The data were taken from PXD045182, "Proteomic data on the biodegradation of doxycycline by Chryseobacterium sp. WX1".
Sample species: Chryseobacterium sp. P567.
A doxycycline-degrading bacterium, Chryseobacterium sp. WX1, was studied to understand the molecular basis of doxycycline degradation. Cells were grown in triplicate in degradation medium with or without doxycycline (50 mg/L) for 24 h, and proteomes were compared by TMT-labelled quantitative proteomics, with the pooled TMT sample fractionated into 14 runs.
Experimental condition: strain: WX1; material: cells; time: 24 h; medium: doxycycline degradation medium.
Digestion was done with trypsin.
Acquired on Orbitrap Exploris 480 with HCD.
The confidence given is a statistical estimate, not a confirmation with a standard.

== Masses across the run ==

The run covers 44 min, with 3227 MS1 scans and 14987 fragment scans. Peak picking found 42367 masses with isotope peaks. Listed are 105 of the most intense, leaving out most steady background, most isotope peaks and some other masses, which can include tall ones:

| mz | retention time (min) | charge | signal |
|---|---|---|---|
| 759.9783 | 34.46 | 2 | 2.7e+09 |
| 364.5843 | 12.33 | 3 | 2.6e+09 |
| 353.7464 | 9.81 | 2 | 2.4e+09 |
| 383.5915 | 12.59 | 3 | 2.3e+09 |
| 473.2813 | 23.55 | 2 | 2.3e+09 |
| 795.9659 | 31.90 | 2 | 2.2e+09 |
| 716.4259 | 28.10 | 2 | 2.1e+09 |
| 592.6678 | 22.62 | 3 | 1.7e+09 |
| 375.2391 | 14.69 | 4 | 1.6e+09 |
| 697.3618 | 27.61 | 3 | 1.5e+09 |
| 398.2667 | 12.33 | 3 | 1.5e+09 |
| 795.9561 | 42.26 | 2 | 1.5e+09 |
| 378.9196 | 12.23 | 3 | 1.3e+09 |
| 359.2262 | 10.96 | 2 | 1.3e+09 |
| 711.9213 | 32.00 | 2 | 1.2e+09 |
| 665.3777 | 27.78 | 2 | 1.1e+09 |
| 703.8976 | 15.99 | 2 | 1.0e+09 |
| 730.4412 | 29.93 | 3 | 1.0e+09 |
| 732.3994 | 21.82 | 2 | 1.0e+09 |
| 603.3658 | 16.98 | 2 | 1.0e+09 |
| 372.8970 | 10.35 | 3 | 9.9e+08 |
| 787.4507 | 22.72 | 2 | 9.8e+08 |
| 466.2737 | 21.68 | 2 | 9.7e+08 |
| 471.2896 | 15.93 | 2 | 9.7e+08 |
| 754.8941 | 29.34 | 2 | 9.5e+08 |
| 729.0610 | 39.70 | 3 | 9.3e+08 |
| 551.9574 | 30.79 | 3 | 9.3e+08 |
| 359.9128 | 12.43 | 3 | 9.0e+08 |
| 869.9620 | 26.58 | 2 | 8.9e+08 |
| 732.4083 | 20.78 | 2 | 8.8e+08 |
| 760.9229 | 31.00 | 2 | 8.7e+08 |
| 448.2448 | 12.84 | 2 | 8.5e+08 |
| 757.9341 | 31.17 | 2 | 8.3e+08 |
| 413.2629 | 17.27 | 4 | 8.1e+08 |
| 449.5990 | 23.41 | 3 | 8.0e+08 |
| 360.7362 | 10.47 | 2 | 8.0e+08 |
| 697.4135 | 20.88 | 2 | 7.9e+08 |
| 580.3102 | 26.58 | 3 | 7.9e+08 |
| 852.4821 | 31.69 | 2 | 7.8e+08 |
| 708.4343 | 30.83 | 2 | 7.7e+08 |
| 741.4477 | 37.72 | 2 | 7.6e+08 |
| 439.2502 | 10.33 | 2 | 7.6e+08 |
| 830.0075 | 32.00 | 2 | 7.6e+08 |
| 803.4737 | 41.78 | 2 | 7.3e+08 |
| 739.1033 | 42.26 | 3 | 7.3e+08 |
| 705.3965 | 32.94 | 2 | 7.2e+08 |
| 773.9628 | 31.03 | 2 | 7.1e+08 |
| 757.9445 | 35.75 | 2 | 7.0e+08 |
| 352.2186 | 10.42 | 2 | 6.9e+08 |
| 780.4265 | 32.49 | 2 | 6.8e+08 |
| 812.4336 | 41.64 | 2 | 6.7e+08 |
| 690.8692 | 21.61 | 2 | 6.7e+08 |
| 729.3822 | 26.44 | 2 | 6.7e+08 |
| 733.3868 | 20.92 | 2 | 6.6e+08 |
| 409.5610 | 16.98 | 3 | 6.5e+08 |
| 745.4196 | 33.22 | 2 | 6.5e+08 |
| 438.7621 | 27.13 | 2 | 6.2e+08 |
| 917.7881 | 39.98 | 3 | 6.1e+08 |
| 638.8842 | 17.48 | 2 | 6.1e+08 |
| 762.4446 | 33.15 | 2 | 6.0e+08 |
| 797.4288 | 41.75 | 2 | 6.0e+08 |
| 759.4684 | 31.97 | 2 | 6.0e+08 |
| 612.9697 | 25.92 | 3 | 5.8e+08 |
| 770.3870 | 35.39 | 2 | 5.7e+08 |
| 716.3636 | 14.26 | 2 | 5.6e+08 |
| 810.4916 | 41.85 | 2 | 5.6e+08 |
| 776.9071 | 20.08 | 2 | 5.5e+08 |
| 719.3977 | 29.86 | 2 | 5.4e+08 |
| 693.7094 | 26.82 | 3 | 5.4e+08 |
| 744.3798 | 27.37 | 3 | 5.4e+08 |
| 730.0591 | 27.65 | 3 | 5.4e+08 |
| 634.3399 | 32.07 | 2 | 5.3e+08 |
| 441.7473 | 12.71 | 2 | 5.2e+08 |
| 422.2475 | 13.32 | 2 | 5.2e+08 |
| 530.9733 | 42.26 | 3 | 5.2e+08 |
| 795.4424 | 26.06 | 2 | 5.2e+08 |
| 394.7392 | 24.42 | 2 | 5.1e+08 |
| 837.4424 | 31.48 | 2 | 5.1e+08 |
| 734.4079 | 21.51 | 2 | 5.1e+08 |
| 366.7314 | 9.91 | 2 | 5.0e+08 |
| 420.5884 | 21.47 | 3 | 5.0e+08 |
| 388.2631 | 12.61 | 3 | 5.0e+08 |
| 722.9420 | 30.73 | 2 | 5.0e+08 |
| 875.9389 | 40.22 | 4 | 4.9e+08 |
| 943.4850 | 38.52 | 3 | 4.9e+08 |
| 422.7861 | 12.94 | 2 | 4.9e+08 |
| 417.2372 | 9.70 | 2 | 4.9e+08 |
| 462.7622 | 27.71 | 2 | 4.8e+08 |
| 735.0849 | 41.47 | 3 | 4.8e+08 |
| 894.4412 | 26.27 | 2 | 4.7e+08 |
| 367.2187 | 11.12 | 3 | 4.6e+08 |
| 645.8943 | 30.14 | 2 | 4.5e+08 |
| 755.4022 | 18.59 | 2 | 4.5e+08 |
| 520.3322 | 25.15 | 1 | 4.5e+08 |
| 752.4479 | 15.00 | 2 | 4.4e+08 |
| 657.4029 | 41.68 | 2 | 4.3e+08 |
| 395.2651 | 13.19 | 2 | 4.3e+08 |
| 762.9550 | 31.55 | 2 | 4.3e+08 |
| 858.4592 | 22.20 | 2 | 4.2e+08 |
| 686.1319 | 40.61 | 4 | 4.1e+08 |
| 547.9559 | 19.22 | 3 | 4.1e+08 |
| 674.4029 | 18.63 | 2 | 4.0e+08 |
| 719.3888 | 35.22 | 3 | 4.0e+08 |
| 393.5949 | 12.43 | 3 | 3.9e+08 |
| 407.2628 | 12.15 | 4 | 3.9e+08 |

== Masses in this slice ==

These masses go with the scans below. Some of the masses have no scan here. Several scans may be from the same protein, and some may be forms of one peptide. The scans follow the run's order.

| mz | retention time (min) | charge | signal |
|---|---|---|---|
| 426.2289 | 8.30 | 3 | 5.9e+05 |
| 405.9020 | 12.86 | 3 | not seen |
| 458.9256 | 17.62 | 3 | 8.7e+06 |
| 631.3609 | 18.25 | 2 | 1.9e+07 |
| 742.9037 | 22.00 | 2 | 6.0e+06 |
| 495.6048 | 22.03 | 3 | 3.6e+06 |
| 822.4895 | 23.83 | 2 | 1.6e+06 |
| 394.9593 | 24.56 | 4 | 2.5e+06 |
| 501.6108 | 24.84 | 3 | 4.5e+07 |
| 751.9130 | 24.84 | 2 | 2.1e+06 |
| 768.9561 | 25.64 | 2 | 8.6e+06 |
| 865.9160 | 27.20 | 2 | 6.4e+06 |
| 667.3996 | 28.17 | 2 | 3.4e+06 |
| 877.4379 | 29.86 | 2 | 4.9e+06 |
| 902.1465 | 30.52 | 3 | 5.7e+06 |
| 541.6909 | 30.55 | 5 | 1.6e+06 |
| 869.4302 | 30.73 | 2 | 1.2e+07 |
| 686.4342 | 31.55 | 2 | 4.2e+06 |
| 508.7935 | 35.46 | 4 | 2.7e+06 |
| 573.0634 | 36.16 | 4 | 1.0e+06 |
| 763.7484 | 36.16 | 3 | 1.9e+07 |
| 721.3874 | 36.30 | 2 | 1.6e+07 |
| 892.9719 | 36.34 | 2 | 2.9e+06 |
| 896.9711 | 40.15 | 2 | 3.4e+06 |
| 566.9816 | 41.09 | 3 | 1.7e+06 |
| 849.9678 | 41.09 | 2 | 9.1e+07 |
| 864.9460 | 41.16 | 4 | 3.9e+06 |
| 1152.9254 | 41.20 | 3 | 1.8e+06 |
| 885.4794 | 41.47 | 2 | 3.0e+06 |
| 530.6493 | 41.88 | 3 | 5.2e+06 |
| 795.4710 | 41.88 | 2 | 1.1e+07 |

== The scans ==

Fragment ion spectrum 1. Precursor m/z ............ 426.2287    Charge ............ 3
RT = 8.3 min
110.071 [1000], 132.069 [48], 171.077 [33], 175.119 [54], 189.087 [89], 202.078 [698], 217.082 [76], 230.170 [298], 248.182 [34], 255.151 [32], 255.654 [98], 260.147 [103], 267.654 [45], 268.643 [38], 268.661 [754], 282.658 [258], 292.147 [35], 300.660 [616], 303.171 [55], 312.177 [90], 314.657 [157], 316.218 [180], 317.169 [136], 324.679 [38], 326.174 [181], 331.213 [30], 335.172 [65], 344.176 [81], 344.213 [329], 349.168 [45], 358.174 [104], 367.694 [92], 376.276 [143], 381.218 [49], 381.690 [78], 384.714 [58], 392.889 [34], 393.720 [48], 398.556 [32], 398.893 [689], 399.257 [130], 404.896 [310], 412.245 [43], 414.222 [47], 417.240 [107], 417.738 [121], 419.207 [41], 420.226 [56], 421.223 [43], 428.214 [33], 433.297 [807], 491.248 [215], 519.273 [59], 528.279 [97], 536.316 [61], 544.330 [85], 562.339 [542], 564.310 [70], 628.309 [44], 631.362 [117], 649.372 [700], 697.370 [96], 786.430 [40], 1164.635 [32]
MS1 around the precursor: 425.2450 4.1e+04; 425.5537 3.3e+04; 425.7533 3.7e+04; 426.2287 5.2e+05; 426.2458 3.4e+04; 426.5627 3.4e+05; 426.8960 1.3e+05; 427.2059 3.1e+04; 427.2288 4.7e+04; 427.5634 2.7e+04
Explained peaks:
376.276  y1
433.297  y2
562.339  y3
649.372  y4
786.430  y5
393.720  y5++
344.213  b1
491.248  b2
628.309  b3
314.657  b3++
358.174  b4++
544.330  y3-H2O
631.362  y4-H2O
384.714  y5-H2O++
564.310  b3-CH4SO
349.168  b4-H2O++
316.218  a1
404.896  precursor-CH4SO+++
420.226  precursor-H2O+++
189.087  int(SE-CO)
217.082  int(SE)
110.071  H immonium
230.170  cleaved tag
Best match: (+229.16)-NM(+15.99)HSEGK(+229.16) (confidence 99%)

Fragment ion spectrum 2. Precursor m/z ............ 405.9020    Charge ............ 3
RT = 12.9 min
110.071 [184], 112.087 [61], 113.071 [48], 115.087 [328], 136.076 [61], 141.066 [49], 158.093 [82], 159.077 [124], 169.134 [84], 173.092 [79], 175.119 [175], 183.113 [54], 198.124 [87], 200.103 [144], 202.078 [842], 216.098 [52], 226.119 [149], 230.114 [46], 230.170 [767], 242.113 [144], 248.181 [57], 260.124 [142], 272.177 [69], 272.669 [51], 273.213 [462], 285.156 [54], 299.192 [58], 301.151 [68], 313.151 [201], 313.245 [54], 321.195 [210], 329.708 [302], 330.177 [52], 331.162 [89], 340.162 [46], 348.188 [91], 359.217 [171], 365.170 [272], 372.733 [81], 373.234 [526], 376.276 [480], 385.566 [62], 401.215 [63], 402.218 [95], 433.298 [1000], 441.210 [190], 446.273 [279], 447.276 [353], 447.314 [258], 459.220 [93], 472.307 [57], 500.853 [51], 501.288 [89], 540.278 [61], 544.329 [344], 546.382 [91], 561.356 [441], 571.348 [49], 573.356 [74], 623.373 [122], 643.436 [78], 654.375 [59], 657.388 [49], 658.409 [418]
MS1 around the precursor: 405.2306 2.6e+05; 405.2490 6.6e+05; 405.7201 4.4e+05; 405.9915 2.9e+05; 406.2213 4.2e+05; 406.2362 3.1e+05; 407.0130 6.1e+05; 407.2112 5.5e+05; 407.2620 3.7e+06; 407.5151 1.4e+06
Explained peaks:
376.276  y1
433.298  y2
561.356  y3
658.409  y4
329.708  y4++
159.077  b2
260.124  b3
331.162  b4
459.220  b5
544.329  y3-NH3
272.669  y3-NH3++
321.195  y4-NH3++
141.066  b2-H2O
242.113  b3-H2O
313.151  b4-H2O
441.210  b5-H2O
540.278  b6-H2O
230.114  int(GTA)
301.151  int(TAQ)
230.170  cleaved tag
Best match: TGTAQVPQGK(+229.16) (confidence 99%)

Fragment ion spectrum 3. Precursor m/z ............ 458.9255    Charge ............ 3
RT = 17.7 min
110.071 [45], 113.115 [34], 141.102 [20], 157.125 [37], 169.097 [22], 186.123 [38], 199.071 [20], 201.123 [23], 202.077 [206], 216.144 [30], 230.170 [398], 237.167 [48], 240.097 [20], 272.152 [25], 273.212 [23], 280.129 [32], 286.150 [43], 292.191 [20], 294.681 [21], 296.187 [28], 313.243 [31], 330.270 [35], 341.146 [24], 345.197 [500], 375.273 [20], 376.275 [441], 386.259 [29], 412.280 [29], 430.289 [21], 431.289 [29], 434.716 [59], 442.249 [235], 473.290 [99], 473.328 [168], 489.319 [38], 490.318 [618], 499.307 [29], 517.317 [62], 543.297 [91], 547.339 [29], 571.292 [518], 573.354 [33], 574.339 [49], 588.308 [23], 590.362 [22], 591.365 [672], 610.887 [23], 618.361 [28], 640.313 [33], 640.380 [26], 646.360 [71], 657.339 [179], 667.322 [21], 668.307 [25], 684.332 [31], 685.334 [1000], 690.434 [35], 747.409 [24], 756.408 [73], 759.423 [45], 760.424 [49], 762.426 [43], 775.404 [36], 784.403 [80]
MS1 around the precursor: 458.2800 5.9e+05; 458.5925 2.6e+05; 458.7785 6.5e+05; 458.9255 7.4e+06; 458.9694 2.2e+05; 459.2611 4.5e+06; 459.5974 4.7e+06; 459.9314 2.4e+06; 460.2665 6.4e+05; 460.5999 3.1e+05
Explained peaks:
376.275  y1
490.318  y2
591.365  y3
296.187  y3++
690.434  y4
345.197  b1
442.249  b2
571.292  b3
685.334  b4
784.403  b5
473.290  y2-NH3
573.354  y3-H2O
574.339  y3-NH3
667.322  b4-H2O
668.307  b4-NH3
543.297  a3
657.339  a4
756.408  a5
201.123  int(VT)
341.146  int(PEN)
230.170  cleaved tag
Best match: (+229.16)-DPENVTNK(+229.16) (confidence 99%)

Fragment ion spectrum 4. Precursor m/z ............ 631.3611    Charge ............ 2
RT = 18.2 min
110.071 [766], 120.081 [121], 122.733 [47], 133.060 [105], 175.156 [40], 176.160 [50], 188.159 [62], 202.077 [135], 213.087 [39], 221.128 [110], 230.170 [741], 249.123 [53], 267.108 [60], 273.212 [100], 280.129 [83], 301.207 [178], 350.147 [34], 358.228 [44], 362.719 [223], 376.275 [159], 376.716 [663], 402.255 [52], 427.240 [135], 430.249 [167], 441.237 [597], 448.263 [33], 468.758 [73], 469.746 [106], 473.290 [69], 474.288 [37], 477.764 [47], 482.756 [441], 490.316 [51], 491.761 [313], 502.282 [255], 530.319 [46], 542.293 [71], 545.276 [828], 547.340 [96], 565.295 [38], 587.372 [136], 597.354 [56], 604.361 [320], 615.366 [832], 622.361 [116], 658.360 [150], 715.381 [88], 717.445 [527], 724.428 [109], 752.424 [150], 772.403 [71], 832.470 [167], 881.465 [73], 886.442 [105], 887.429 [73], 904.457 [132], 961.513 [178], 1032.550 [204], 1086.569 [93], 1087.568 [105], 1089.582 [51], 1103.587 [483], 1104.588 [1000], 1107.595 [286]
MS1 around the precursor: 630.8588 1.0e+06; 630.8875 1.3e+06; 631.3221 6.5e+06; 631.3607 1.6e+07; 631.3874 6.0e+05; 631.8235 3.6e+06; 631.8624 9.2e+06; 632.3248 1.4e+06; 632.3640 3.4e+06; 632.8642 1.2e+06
Explained peaks:
376.275  y1
490.316  y2
547.340  y3
604.361  y4
717.445  y5
832.470  y6
961.513  y7
301.207  b1
430.249  b2
545.276  b3
658.360  b4
715.381  b5
772.403  b6
886.442  b7
473.290  y2-NH3
273.212  a1
402.255  a2
622.361  precursor-H2O++
230.170  cleaved tag
Best match: (+229.16)-AEDLGGNK(+229.16) (confidence 99%)

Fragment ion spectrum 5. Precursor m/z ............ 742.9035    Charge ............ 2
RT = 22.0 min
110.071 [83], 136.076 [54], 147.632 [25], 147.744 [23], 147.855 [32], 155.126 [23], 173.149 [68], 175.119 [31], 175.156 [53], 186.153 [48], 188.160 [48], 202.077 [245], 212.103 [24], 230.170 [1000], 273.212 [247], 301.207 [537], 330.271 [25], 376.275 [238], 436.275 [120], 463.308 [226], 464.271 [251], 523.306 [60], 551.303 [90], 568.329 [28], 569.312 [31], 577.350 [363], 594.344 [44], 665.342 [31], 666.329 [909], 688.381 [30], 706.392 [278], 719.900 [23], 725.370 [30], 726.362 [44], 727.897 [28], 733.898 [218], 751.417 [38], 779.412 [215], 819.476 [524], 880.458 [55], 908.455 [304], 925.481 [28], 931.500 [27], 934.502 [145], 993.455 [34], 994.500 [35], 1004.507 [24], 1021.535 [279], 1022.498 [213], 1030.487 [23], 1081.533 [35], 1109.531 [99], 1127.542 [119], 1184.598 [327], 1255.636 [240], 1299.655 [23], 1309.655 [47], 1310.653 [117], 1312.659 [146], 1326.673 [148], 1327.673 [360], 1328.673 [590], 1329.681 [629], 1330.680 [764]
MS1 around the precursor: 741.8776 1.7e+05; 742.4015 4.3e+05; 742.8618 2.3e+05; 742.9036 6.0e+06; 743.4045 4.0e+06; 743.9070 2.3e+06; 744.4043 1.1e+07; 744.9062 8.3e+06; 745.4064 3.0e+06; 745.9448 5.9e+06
Explained peaks:
376.275  y1
463.308  y2
577.350  y3
706.392  y4
819.476  y5
934.502  y6
1021.535  y7
1184.598  y8
301.207  b1
464.271  b2
551.303  b3
666.329  b4
779.412  b5
908.455  b6
1022.498  b7
1109.531  b8
688.381  y4-H2O
273.212  a1
436.275  a2
523.306  a3
751.417  a5
880.458  a6
994.500  a7
1081.533  a8
733.898  precursor-H2O++
136.076  Y immonium
230.170  cleaved tag
Best match: (+229.16)-AYSDIENSK(+229.16) (confidence 99%)

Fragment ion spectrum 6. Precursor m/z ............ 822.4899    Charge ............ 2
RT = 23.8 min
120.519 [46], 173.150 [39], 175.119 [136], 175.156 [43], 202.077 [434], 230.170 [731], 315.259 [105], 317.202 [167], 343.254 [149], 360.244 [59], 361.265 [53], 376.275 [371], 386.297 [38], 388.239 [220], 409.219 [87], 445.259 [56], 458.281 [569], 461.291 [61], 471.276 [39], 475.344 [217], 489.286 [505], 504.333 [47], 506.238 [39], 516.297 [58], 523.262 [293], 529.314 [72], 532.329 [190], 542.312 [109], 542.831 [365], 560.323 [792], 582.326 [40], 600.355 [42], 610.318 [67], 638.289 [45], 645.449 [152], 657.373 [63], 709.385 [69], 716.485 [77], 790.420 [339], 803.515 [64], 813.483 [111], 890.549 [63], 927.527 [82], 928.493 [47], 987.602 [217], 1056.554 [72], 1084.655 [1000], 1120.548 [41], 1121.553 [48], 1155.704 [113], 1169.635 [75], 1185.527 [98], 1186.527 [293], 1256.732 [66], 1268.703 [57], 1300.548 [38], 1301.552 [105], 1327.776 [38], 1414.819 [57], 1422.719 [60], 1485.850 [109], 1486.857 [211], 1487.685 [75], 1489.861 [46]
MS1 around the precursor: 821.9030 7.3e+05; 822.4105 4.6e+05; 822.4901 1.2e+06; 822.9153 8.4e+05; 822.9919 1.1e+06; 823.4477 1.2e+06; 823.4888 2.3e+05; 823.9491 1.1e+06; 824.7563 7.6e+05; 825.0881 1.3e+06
Explained peaks:
376.275  y1
475.344  y2
645.449  y4
716.485  y5
803.515  y6
890.549  y7
987.602  y8
1084.655  y9
542.831  y9++
1256.732  y11
1327.776  y12
317.202  b1
388.239  b2
489.286  b3
560.323  b4
657.373  b5
928.493  b8
1056.554  b10
1169.635  b11
1268.703  b12
471.276  b3-H2O
542.312  b4-H2O
360.244  a2
461.291  a3
532.329  a4
813.483  precursor-H2O++
230.170  cleaved tag
Best match: (+229.16)-SATAPPSSAGIVK(+229.16) (confidence 99%)

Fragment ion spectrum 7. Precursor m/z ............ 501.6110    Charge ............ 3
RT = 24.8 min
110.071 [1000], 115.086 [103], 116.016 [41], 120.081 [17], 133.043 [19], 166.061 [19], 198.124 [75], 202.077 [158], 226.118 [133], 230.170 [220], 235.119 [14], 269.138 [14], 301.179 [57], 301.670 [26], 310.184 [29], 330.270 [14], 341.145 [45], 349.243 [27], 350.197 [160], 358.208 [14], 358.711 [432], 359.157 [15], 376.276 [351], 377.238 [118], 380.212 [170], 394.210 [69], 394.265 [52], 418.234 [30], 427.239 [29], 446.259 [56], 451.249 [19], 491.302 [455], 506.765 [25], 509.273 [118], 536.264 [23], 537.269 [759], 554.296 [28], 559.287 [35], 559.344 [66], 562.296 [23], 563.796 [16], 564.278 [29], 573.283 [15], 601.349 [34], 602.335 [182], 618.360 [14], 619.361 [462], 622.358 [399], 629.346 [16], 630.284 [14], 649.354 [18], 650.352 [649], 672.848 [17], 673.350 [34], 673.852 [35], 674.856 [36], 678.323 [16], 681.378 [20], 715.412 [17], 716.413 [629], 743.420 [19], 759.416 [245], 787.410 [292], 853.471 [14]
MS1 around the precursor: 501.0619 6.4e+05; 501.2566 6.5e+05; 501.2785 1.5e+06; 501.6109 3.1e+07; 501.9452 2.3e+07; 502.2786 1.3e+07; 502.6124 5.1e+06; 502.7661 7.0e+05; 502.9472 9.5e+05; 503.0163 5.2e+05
Explained peaks:
376.276  y1
491.302  y2
619.361  y3
310.184  y3++
716.413  y4
358.711  y4++
853.471  y5
427.239  y5++
563.796  y7++
377.238  b1
537.269  b2
650.352  b3
787.410  b4
394.210  b4++
506.765  b6++
564.278  b7++
601.349  y3-H2O
602.335  y3-NH3
301.179  y3-H2O++
301.670  y3-NH3++
350.197  y4-NH3++
418.234  y5-H2O++
349.243  a1
509.273  a2
622.358  a3
759.416  a4
198.124  int(PQ-CO)
226.118  int(PQ)
235.119  int(HP)
341.145  int(PQD)
110.071  H immonium
120.081  F immonium
133.043  C(cam) immonium
230.170  cleaved tag
Best match: (+229.16)-FC(+57.02)IHPQDK(+229.16) (confidence 99%)

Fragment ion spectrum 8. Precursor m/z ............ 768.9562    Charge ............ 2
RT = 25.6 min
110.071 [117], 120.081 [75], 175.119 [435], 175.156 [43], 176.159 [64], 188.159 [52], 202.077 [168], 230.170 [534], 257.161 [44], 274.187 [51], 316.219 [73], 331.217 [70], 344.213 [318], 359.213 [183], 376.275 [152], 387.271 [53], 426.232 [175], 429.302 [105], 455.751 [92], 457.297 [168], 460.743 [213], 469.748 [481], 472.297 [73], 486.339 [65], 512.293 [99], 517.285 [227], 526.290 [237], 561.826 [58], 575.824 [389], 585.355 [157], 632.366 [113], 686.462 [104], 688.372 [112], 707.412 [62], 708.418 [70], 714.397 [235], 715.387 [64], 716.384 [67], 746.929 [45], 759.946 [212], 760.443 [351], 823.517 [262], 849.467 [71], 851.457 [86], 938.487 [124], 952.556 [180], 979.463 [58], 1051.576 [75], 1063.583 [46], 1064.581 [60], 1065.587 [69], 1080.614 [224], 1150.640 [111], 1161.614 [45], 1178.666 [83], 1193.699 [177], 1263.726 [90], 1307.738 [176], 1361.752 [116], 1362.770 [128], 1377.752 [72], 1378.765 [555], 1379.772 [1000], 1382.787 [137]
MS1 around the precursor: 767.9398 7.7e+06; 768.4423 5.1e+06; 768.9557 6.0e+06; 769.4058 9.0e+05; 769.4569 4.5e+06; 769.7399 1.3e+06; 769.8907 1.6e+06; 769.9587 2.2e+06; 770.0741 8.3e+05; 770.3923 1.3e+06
Explained peaks:
175.119  y1
274.187  y2
387.271  y3
486.339  y4
823.517  y7
952.556  y8
1080.614  y9
1193.699  y10
344.213  b1
457.297  b2
585.355  b3
714.397  b4
851.457  b5
426.232  b5++
938.487  b6
469.748  b6++
1051.576  b7
526.290  b7++
1150.640  b8
575.824  b8++
1263.726  b9
632.366  b9++
257.161  y2-NH3
1063.583  y9-NH3
460.743  b6-H2O++
517.285  b7-H2O++
316.219  a1
429.302  a2
759.946  precursor-H2O++
760.443  precursor-NH3++
110.071  H immonium
230.170  cleaved tag
1064.581  y9-NH3 isotope
1065.587  y9-NH3 2nd isotope
Best match: (+229.16)-NLQEHSIVLVR (confidence 99%)

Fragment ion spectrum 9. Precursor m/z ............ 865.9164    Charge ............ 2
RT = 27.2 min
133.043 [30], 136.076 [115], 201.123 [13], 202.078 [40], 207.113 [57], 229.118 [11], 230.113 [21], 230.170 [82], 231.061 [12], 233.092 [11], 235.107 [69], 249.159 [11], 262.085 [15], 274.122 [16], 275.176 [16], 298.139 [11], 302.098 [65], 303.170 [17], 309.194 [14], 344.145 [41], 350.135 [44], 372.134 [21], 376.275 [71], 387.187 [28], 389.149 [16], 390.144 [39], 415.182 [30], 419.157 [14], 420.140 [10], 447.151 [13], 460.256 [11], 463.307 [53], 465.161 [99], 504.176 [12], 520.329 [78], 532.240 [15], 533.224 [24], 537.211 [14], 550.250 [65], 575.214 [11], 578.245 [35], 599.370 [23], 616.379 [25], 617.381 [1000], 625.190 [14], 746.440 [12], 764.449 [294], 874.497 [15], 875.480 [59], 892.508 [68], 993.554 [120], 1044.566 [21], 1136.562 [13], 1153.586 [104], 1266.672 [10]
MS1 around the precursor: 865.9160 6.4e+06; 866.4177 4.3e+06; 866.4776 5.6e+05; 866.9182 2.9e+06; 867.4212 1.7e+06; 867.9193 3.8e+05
Explained peaks:
376.275  y1
463.307  y2
520.329  y3
617.381  y4
764.449  y5
892.508  y6
993.554  y7
1153.586  y8
1266.672  y9
235.107  b2
350.135  b3
465.161  b4
578.245  b5
599.370  y4-H2O
746.440  y5-H2O
874.497  y6-H2O
875.480  y6-NH3
1136.562  y8-NH3
447.151  b4-H2O
207.113  a2
550.250  a5
201.123  int(DL-CO)
229.118  int(DL)
230.113  int(TQ)
231.061  int(DD)
262.085  int(C(+57.02)T)
274.122  int(LC(+57.02))
302.098  int(ADD)
344.145  int(DDL)
372.134  int(C(+57.02)TQ-H2O)
389.149  int(DLC(+57.02))
390.144  int(C(+57.02)TQ)
415.182  int(ADDL)
504.176  int(DDLC(+57.02))
537.211  int(C(+57.02)TQF)
133.043  C(cam) immonium
136.076  Y immonium
230.170  cleaved tag
Best match: YADDLC(+57.02)TQFPGSK(+229.16) (confidence 99%)

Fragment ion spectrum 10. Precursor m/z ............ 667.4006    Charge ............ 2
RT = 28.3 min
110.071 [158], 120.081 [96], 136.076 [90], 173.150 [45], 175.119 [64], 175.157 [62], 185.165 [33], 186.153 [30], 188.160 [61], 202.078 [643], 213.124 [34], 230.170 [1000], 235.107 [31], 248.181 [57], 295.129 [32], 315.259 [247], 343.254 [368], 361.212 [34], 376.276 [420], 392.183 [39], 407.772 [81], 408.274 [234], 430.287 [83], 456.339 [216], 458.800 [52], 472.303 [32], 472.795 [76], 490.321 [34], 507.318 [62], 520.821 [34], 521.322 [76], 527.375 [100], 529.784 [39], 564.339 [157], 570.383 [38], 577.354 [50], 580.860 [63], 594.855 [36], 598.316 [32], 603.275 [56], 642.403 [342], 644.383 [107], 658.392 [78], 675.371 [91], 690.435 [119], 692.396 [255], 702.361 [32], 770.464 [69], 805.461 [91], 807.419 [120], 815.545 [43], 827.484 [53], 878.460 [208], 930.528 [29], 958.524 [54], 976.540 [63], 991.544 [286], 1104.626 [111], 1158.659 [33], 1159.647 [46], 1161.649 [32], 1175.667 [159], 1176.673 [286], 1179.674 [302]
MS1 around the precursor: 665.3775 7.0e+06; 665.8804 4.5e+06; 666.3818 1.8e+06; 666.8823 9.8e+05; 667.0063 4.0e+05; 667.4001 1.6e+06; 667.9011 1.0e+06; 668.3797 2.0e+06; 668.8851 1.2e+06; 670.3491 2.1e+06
Explained peaks:
376.276  y1
507.318  y2
564.339  y3
692.396  y4
807.419  y5
878.460  y6
991.544  y7
343.254  b1
456.339  b2
527.375  b3
642.403  b4
770.464  b5
827.484  b6
958.524  b7
675.371  y4-NH3
315.259  a1
930.528  a7
658.392  precursor-H2O++
230.170  cleaved tag
Best match: (+229.16)-ILADQGMK(+229.16) (confidence 99%)

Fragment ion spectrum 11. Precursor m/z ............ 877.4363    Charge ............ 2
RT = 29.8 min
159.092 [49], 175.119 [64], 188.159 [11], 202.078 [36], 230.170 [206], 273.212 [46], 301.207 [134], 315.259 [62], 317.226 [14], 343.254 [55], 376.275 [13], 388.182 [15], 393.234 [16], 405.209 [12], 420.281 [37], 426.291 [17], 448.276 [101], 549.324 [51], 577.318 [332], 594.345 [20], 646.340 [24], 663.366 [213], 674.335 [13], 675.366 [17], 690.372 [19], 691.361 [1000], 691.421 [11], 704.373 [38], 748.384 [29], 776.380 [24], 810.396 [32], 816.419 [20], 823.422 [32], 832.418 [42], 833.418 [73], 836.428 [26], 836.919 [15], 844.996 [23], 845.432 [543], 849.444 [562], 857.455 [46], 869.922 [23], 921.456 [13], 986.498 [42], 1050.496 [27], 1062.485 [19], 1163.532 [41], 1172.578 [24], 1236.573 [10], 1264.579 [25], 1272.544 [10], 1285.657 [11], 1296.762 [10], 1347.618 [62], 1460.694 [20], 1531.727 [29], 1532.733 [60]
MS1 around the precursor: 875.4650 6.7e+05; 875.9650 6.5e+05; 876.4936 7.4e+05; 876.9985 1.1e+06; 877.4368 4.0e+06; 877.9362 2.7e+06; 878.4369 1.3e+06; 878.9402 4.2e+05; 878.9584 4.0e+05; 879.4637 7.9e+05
Explained peaks:
175.119  y1
405.209  y3
704.373  y5
833.418  y6
1062.485  y8
1163.532  y9
1264.579  y10
343.254  b1
921.456  b6
1050.496  b7
1236.573  b8
388.182  y3-NH3
1347.618  y11-CH4SO
426.291  b2-CH4SO
857.455  b6-CH4SO
986.498  b7-CH4SO
1172.578  b8-CH4SO
1285.657  b9-CH4SO
315.259  a1
845.432  precursor-CH4SO++
159.092  W immonium
230.170  cleaved tag
Best match: (+229.16)-LM(+15.99)TTNDEWITER (confidence 90%)

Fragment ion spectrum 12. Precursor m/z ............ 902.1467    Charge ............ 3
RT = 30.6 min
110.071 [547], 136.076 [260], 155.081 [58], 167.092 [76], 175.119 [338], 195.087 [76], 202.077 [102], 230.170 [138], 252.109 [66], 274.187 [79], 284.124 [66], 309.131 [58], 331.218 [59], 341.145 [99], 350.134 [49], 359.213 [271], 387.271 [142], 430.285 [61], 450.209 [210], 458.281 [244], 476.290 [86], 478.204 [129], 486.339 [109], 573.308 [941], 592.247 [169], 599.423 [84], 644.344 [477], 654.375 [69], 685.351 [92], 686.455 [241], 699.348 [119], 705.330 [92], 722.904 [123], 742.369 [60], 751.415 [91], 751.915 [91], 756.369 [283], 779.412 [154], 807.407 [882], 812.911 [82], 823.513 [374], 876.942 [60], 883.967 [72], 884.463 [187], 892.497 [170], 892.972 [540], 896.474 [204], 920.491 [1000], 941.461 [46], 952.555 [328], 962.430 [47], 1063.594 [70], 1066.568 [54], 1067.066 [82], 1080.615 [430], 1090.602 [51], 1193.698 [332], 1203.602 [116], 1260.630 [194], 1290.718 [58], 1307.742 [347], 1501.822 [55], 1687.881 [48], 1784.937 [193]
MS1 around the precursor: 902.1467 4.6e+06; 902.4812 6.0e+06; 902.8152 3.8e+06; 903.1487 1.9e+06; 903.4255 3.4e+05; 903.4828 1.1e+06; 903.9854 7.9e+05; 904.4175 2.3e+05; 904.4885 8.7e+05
Against scan 8, this peptide measures about 1167.52 Da heavier. Shared peaks include that scan's y1, y2, y3, y4, y7, y8, y9 and y10.
Explained peaks:
175.119  y1
274.187  y2
387.271  y3
486.339  y4
599.423  y5
686.455  y6
823.513  y7
952.555  y8
1080.615  y9
1193.698  y10
1307.742  y11
654.375  y11++
722.904  y12++
1501.822  y13
751.415  y13++
1687.881  y15
1784.937  y16
892.972  y16++
1066.568  y19++
359.213  b1
458.281  b2
573.308  b3
644.344  b4
807.407  b5
920.491  b6
1203.602  b9
1260.630  b10
699.348  b11++
756.369  b12++
812.911  b13++
876.942  b14++
941.461  b15++
1063.594  y9-NH3
1290.718  y11-NH3
883.967  y16-H2O++
884.463  y16-NH3++
331.218  a1
430.285  a2
779.412  a5
892.497  a6
896.474  precursor-NH3+++
155.081  int(PG)
167.092  int(GH-CO)
195.087  int(GH)
252.109  int(HN)
284.124  int(PGE)
309.131  int(GHN)
341.145  int(PGEG)
350.134  int(N(+0.98)AY)
478.204  int(PGEGH)
592.247  int(PGEGHN)
110.071  H immonium
136.076  Y immonium
230.170  cleaved tag
751.915  y13++ isotope
1067.066  y19++ isotope
Best match: (+229.16)-EVN(+0.98)AYIPGEGHNLQEHSIVLVR (confidence 99%)

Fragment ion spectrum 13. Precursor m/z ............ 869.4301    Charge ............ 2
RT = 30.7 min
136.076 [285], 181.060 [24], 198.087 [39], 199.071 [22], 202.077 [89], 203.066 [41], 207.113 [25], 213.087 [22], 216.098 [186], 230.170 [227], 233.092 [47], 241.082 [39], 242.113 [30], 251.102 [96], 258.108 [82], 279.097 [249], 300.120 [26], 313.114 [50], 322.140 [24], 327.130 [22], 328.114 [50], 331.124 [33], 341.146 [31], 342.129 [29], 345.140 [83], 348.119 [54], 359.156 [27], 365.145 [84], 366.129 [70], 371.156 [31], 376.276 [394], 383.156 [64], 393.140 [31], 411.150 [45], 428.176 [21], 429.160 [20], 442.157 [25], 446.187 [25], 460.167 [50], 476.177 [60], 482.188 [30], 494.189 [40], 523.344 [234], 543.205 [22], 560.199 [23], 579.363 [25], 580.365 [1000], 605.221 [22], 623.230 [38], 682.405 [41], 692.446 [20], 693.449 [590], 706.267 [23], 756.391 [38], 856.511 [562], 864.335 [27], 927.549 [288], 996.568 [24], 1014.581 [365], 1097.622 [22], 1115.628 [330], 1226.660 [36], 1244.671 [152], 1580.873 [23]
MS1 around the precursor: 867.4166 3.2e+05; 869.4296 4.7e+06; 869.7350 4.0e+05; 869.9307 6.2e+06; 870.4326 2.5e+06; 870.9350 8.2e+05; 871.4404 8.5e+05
Explained peaks:
376.276  y1
523.344  y2
580.365  y3
693.449  y4
856.511  y5
927.549  y6
1014.581  y7
1115.628  y8
1244.671  y9
279.097  b2
366.129  b3
494.189  b4
623.230  b5
996.568  y7-H2O
1097.622  y8-H2O
1226.660  y9-H2O
348.119  b3-H2O
476.177  b4-H2O
605.221  b5-H2O
706.267  b6-H2O
864.335  b8-H2O
251.102  a2
198.087  int(SQ-H2O)
203.066  int(DS)
216.098  int(SQ)
258.108  int(QE)
313.114  int(DSQ-H2O)
322.140  int(SAY)
327.130  int(SQE-H2O)
331.124  int(DSQ)
341.146  int(QET-H2O)
345.140  int(SQE)
359.156  int(QET)
446.187  int(SQET)
460.167  int(DSQE)
136.076  Y immonium
230.170  cleaved tag
Best match: YDSQETSAYLGFK(+229.16) (confidence 99%)

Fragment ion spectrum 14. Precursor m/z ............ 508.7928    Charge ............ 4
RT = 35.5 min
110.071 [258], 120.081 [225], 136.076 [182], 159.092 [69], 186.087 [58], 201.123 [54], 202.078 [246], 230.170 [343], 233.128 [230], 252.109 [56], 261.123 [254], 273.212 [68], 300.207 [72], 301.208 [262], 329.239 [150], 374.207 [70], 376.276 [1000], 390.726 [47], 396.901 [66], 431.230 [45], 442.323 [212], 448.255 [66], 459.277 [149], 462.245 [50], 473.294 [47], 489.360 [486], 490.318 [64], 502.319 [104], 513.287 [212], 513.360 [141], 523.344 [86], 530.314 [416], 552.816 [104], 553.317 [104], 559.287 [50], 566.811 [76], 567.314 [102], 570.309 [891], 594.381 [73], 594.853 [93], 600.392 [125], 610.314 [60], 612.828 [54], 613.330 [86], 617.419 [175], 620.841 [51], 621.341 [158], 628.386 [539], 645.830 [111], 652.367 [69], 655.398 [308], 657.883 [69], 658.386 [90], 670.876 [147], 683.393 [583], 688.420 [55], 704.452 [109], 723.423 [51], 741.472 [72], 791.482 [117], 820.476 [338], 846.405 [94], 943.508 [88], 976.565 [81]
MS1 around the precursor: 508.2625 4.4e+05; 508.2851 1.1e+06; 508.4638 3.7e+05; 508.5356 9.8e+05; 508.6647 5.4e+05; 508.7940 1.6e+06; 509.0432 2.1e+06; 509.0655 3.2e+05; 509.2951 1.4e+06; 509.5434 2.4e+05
Explained peaks:
376.276  y1
489.360  y2
617.419  y3
704.452  y4
791.482  y5
976.565  y7
301.208  b1
513.287  b3
570.309  b4
683.393  b5
943.508  b7
600.392  y3-NH3
273.212  a1
655.398  a5
186.087  int(GQ)
233.128  int(PY-CO)
261.123  int(PY)
374.207  int(LPY)
431.230  int(GLPY)
559.287  int(PYLGQ)
136.076  Y immonium
230.170  cleaved tag
Best match: (+229.16)-APDGLPYLGQSSQLK(+229.16) (confidence 99%)

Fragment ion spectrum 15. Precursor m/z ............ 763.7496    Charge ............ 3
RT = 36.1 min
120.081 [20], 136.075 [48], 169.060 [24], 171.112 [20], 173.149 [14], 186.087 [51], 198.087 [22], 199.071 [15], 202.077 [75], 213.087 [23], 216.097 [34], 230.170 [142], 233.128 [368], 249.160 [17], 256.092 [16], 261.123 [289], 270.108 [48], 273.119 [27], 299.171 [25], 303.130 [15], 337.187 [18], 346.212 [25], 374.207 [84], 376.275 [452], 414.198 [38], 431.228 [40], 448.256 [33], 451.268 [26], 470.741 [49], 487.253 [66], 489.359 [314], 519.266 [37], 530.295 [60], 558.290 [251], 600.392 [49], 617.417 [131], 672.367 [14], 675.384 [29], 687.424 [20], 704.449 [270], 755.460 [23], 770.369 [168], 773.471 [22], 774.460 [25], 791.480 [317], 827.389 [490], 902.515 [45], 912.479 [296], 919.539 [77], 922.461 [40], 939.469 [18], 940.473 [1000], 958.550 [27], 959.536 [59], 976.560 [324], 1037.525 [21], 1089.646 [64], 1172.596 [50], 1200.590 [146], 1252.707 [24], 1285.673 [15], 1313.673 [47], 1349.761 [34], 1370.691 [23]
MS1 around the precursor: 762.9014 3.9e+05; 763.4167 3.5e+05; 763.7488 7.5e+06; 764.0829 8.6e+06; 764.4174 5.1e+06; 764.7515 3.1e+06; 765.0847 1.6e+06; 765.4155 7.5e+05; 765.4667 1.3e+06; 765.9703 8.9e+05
Against scan 14, this peptide measures about 257.08 Da heavier. Recurring here: that scan's y1, y2, y3, y4, y5 and y7. Moved by the same mass: scan 14's b1 to 558.290 (b3 here), b3 to 770.369 (b5 here), b4 to 827.389 (b6 here), b5 to 940.473 (b7 here), b7 to 1200.590 (b9 here).
Explained peaks:
376.275  y1
489.359  y2
617.417  y3
704.449  y4
791.480  y5
919.539  y6
976.560  y7
1089.646  y8
1252.707  y9
1349.761  y10
675.384  y10++
487.253  b2
558.290  b3
770.369  b5
827.389  b6
940.473  b7
1037.525  b8
1200.590  b9
1313.673  b10
1370.691  b11
600.392  y3-NH3
687.424  y4-NH3
773.471  y5-H2O
774.460  y5-NH3
902.515  y6-NH3
451.268  y6-H2O++
958.550  y7-H2O
959.536  y7-NH3
922.461  b7-H2O
530.295  a3
912.479  a7
1172.596  a9
1285.673  a10
171.112  int(GL)
186.087  int(GQ)
198.087  int(QS-H2O)
213.087  int(PD)
216.097  int(QS)
233.128  int(PY-CO)
261.123  int(PY)
270.108  int(PDG)
273.119  int(GQS)
299.171  int(LGQ)
303.130  int(QSS)
374.207  int(LPY)
431.228  int(GLPY)
136.075  Y immonium
230.170  cleaved tag
Best match: (+229.16)-PC(+57.02)APDGLPYLGQSSQLK(+229.16) (confidence 99%)

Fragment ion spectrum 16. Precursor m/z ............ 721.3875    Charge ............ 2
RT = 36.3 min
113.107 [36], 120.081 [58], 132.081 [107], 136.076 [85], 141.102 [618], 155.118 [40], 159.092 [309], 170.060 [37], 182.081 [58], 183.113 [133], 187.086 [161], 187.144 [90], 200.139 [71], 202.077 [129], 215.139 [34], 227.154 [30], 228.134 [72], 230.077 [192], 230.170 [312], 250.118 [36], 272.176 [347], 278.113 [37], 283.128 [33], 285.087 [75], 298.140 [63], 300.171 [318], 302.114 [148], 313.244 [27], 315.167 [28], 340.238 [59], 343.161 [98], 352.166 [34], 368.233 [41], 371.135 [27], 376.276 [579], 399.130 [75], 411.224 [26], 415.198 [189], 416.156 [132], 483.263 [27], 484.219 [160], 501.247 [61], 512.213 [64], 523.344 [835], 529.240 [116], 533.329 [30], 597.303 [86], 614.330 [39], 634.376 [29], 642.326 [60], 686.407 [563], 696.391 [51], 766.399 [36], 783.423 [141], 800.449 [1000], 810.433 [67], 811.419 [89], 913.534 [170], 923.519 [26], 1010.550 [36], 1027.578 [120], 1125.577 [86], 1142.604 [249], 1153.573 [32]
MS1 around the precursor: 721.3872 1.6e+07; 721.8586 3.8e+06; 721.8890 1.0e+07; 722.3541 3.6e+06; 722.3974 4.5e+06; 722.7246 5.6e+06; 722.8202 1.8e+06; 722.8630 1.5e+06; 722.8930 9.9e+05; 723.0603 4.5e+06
Explained peaks:
376.276  y1
523.344  y2
686.407  y3
800.449  y4
913.534  y5
1027.578  y6
1142.604  y7
300.171  b2
415.198  b3
529.240  b4
642.326  b5
783.423  y4-NH3
1010.550  y6-NH3
1125.577  y7-NH3
512.213  b4-NH3
272.176  a2
501.247  a4
614.330  a5
200.139  int(NI-CO)
228.134  int(NI)
230.077  int(DN)
250.118  int(NY-CO)
278.113  int(NY)
302.114  int(WD)
343.161  int(DNI)
416.156  int(WDN)
120.081  F immonium
136.076  Y immonium
159.092  W immonium
230.170  cleaved tag
Best match: LWDNINYFK(+229.16) (confidence 99%)

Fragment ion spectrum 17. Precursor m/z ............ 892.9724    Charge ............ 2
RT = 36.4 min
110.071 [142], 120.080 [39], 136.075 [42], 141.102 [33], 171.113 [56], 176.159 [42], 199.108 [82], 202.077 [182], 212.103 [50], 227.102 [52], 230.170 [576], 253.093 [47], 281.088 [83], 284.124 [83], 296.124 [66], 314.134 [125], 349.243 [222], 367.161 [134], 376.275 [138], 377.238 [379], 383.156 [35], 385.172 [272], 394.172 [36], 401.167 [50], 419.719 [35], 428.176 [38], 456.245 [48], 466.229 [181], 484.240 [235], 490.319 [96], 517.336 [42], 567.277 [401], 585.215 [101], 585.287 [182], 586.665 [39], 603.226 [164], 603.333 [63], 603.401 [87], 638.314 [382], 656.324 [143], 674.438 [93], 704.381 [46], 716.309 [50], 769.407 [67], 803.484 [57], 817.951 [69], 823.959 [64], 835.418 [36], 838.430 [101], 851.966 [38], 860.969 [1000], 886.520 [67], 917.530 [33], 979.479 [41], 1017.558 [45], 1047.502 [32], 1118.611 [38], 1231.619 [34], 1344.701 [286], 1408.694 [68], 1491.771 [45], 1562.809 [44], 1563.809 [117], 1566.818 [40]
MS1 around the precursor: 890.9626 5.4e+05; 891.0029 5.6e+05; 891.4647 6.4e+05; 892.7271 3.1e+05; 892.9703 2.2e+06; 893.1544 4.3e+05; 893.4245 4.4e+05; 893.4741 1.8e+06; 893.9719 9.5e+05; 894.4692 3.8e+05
Explained peaks:
376.275  y1
490.319  y2
603.401  y3
674.438  y4
803.484  y5
656.324  y9++
1408.694  y10
377.238  b1
603.333  b3
704.381  b4
835.418  b5
886.520  y6-CH4SO
1017.558  y7-CH4SO
1118.611  y8-CH4SO
1344.701  y10-CH4SO
1047.502  b7-CH4SO
1231.619  b9-CH4SO
349.243  a1
860.969  precursor-CH4SO++
120.080  F immonium
230.170  cleaved tag
Best match: (+229.16)-FPETMM(+15.99)EALNK(+229.16) (confidence 90%); else (+229.16)-FPETM(+15.99)MEALNK(+229.16) (confidence 10%)

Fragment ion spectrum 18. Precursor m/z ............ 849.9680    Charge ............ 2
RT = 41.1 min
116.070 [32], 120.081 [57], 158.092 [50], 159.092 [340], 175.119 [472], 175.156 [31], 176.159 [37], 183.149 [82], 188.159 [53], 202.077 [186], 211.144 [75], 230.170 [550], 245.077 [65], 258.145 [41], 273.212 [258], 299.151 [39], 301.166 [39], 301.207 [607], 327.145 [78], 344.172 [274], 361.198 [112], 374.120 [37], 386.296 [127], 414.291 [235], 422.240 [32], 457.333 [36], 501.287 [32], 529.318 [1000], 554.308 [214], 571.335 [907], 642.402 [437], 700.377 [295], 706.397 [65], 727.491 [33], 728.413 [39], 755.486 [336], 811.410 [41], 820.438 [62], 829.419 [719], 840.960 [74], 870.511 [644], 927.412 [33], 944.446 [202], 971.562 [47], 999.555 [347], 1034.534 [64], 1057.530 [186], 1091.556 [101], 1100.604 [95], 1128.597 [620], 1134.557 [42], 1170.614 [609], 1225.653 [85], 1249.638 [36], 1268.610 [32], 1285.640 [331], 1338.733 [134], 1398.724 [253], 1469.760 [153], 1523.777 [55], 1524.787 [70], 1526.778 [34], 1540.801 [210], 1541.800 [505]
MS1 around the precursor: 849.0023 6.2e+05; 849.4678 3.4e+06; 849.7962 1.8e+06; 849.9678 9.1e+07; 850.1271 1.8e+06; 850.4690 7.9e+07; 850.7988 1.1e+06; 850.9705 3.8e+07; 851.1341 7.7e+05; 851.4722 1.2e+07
Explained peaks:
175.119  y1
361.198  y2
571.335  y4
700.377  y5
829.419  y6
944.446  y7
1057.530  y8
1170.614  y9
1285.640  y10
1398.724  y11
301.207  b1
414.291  b2
529.318  b3
642.402  b4
755.486  b5
870.511  b6
999.555  b7
1128.597  b8
1225.653  b9
1338.733  b10
158.092  y1-NH3
344.172  y2-NH3
554.308  y4-NH3
811.410  y6-H2O
927.412  y7-NH3
1268.610  y10-NH3
273.212  a1
386.296  a2
727.491  a5
971.562  a7
1100.604  a8
840.960  precursor-H2O++
183.149  int(PI-CO)
211.144  int(PI)
245.077  int(DE)
374.120  int(DEE)
159.092  W immonium
230.170  cleaved tag
Best match: (+229.16)-AIDLIDEEPIWR (confidence 99%)

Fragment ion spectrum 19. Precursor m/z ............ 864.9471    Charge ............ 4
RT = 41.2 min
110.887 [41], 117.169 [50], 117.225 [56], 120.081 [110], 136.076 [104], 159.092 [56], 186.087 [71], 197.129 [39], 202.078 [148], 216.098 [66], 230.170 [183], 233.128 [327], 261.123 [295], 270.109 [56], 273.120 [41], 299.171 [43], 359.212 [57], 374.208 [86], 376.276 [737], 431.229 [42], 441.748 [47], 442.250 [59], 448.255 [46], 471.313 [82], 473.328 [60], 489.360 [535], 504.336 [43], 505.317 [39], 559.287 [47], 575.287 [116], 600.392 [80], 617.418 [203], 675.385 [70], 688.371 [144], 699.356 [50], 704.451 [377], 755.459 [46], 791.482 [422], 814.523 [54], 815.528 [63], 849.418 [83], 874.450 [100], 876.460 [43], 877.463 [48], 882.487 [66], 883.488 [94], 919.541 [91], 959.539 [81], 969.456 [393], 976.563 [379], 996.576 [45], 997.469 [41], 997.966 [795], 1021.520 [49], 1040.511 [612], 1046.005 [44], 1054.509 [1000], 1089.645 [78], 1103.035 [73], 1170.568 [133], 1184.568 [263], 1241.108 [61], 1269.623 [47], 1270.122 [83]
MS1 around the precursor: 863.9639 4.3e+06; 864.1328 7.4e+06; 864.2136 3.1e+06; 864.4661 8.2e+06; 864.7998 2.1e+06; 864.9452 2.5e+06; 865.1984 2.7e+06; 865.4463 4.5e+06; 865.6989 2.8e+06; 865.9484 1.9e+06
Relative to scan 15, the neutral mass is about 1167.53 Da heavier. The peaks in common include that scan's y2, y3, y4, y5, y6, y7, y8 and y10++.
Explained peaks:
376.276  y1
489.360  y2
617.418  y3
704.451  y4
791.482  y5
919.541  y6
976.563  y7
1089.645  y8
675.385  y10++
359.212  b1
575.287  b3
688.371  b4
874.450  b5
1021.520  b6
699.356  b9++
969.456  b14++
997.966  b15++
1054.509  b16++
1103.035  b17++
1184.568  b18++
1241.108  b19++
1269.623  b20++
600.392  y3-NH3
959.539  y7-NH3
1046.005  b16-NH3++
186.087  int(GQ)
216.098  int(QS)
233.128  int(PY-CO)
261.123  int(PY)
270.109  int(PDG)
273.120  int(GQS)
299.171  int(LGQ)
374.208  int(LPY)
431.229  int(GLPY)
559.287  int(PYLGQ)
120.081  F immonium
136.076  Y immonium
159.092  W immonium
230.170  cleaved tag
1270.122  b20++ isotope
Best match: (+229.16)-ESEIWFGYRPC(+57.02)APDGLPYLGQSSQLK(+229.16) (confidence 99%)

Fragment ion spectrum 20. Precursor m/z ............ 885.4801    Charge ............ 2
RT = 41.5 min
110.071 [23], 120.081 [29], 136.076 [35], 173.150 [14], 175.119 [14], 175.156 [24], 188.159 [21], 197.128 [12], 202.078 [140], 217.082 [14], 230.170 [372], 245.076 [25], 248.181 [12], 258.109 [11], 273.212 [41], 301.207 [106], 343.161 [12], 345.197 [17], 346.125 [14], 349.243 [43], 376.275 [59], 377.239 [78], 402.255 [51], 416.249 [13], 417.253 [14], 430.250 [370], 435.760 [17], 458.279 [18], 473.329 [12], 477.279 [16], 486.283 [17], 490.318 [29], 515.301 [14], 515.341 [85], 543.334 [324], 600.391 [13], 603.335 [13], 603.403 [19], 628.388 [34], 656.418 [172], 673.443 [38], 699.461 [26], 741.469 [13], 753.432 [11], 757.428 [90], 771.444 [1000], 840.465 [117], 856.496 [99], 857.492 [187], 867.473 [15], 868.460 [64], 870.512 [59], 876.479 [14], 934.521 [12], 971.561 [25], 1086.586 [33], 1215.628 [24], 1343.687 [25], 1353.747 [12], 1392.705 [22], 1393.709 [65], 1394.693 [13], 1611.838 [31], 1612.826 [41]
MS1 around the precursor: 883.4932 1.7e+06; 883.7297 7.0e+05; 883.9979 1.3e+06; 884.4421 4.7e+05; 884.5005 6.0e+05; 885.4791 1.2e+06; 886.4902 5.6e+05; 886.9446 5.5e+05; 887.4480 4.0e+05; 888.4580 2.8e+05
Explained peaks:
376.275  y1
490.318  y2
603.403  y3
934.521  y6
1392.705  y10
377.239  b1
603.335  b3
349.243  a1
120.081  F immonium
230.170  cleaved tag
1393.709  y10 isotope
Best match: (+229.16)-FPETMMEALNK(+229.16) at M+1 (confidence 50%); else none of these (confidence 50%)

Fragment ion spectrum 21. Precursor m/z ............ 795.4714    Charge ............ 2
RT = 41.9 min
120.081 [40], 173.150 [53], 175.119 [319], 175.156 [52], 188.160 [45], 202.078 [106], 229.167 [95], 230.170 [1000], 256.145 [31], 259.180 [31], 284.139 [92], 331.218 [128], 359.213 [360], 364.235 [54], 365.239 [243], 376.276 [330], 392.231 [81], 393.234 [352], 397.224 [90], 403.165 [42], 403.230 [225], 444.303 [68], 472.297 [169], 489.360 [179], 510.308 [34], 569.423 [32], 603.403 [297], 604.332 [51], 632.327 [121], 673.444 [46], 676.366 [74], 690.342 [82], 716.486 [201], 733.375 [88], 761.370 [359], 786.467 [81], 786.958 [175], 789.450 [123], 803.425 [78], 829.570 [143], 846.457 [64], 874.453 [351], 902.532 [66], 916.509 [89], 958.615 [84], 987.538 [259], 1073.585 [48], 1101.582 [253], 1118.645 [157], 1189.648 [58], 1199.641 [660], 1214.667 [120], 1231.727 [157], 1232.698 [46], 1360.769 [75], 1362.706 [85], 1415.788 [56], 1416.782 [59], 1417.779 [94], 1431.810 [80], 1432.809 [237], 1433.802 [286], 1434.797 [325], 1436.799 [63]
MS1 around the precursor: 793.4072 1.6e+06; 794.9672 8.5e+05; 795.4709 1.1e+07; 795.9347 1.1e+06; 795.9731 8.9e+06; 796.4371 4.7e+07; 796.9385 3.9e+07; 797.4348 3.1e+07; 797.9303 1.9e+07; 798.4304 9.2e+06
Explained peaks:
376.276  y1
489.360  y2
603.403  y3
716.486  y4
829.570  y5
958.615  y6
1118.645  y7
1231.727  y8
359.213  b1
472.297  b2
632.327  b3
761.370  b4
874.453  b5
987.538  b6
1101.582  b7
1214.667  b8
331.218  a1
444.303  a2
604.332  a3
733.375  a4
846.457  a5
1073.585  a7
786.467  precursor-H2O++
786.958  precursor-NH3++
403.165  int(LC(+57.02)E)
230.170  cleaved tag
Best match: (+229.16)-ELC(+57.02)ELLNLK(+229.16) (confidence 99%)

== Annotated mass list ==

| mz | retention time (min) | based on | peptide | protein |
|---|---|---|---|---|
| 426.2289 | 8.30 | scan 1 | (+229.16)-NM(+15.99)HSEGK(+229.16) | fabH |
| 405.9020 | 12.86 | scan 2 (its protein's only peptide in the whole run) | TGTAQVPQGK(+229.16) | Beta-lactamase (A0AAD0YYF0) (rests on one peptide) |
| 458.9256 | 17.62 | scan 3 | (+229.16)-DPENVTNK(+229.16) | fabH |
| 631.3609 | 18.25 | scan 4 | (+229.16)-AEDLGGNK(+229.16) | S1/P1 Nuclease (A0A411DMY0) |
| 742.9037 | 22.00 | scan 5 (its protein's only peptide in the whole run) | (+229.16)-AYSDIENSK(+229.16) | XRE family transcriptional regulator (A0AAD0YWV3) (rests on one peptide) |
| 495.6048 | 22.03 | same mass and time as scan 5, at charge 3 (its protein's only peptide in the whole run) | (+229.16)-AYSDIENSK(+229.16) | XRE family transcriptional regulator (A0AAD0YWV3) (rests on one peptide) |
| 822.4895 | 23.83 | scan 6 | (+229.16)-SATAPPSSAGIVK(+229.16) | Aminotransferase class I/II-fold pyridoxal phosphate-dependent enzyme (A0A411DT26) |
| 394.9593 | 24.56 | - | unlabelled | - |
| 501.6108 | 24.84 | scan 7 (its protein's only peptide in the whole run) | (+229.16)-FC(+57.02)IHPQDK(+229.16) | Cobalamin-binding protein (A0A411DQQ1) (rests on one peptide) |
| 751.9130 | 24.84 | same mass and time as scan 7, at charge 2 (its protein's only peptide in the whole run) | (+229.16)-FC(+57.02)IHPQDK(+229.16) | Cobalamin-binding protein (A0A411DQQ1) (rests on one peptide) |
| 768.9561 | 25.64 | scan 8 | (+229.16)-NLQEHSIVLVR | rpsL |
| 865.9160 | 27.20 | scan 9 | YADDLC(+57.02)TQFPGSK(+229.16) | fabH |
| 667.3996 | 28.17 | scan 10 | (+229.16)-ILADQGMK(+229.16) | GNAT family N-acetyltransferase (A0AAD0YS47) |
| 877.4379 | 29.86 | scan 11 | (+229.16)-LM(+15.99)TTNDEWITER | fabH |
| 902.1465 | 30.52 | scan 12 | (+229.16)-EVN(+0.98)AYIPGEGHNLQEHSIVLVR | rpsL |
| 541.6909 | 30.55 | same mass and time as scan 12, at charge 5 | (+229.16)-EVN(+0.98)AYIPGEGHNLQEHSIVLVR | rpsL |
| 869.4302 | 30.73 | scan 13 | YDSQETSAYLGFK(+229.16) | fabH |
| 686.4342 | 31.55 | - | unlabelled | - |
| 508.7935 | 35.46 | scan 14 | (+229.16)-APDGLPYLGQSSQLK(+229.16) | FAD-dependent oxidoreductase (A0AAD1DUC0) |
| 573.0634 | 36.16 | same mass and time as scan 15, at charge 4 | (+229.16)-PC(+57.02)APDGLPYLGQSSQLK(+229.16) | FAD-dependent oxidoreductase (A0AAD1DUC0) |
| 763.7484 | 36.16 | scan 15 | (+229.16)-PC(+57.02)APDGLPYLGQSSQLK(+229.16) | FAD-dependent oxidoreductase (A0AAD1DUC0) |
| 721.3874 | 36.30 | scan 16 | LWDNINYFK(+229.16) | Aminotransferase class I/II-fold pyridoxal phosphate-dependent enzyme (A0A411DT26) |
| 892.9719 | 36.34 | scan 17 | (+229.16)-FPETMM(+15.99)EALNK(+229.16) (site uncertain) | fabH |
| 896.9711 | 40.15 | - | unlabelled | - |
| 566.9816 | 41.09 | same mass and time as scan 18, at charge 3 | (+229.16)-AIDLIDEEPIWR | Aminotransferase class I/II-fold pyridoxal phosphate-dependent enzyme (A0A411DT26) |
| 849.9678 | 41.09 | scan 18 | (+229.16)-AIDLIDEEPIWR | Aminotransferase class I/II-fold pyridoxal phosphate-dependent enzyme (A0A411DT26) |
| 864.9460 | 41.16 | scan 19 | (+229.16)-ESEIWFGYRPC(+57.02)APDGLPYLGQSSQLK(+229.16) | FAD-dependent oxidoreductase (A0AAD1DUC0) |
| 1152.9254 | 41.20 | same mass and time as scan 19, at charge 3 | (+229.16)-ESEIWFGYRPC(+57.02)APDGLPYLGQSSQLK(+229.16) | FAD-dependent oxidoreductase (A0AAD1DUC0) |
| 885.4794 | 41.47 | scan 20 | (+229.16)-FPETMMEALNK(+229.16) at M+1 (uncertain) | fabH, if the peptide is right |
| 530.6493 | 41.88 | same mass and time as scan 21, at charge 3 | (+229.16)-ELC(+57.02)ELLNLK(+229.16) | GNAT family N-acetyltransferase (A0AAD0YS47) |
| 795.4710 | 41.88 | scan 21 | (+229.16)-ELC(+57.02)ELLNLK(+229.16) | GNAT family N-acetyltransferase (A0AAD0YS47) |

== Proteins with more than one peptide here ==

- Scans 1, 3, 9, 11, 13 and 17: 6 peptides of Beta-ketoacyl-[acyl-carrier-protein] synthase III (fabH, A0A411DIT0, Chryseobacterium indologenes). These scans cover residues 26-37, 50-62, 188-207, 217-224 and 243-253 of its 340 residues. Scan 20 may belong here too.
- Scans 6, 16 and 18: 3 peptides of Aminotransferase class I/II-fold pyridoxal phosphate-dependent enzyme (EU348_21135, A0A411DT26, Chryseobacterium indologenes). These scans cover residues 294-318 and 321-329 of its 418 residues.
- Scans 8 and 12: 2 peptides of Small ribosomal subunit protein uS12 (rpsL, A0A0N1KSB0, Chryseobacterium indologenes). These scans cover residues 62-83 of its 137 residues.
- Scans 10 and 21: 2 peptides of GNAT family N-acetyltransferase (EG352_00190, A0AAD0YS47, Chryseobacterium indologenes). These scans cover residues 122-130 and 378-385 of its 500 residues.
- Scans 14, 15 and 19: 3 peptides of FAD-dependent oxidoreductase (EG352_03665, A0AAD1DUC0, Chryseobacterium indologenes). These scans cover residues 351-376 of its 421 residues.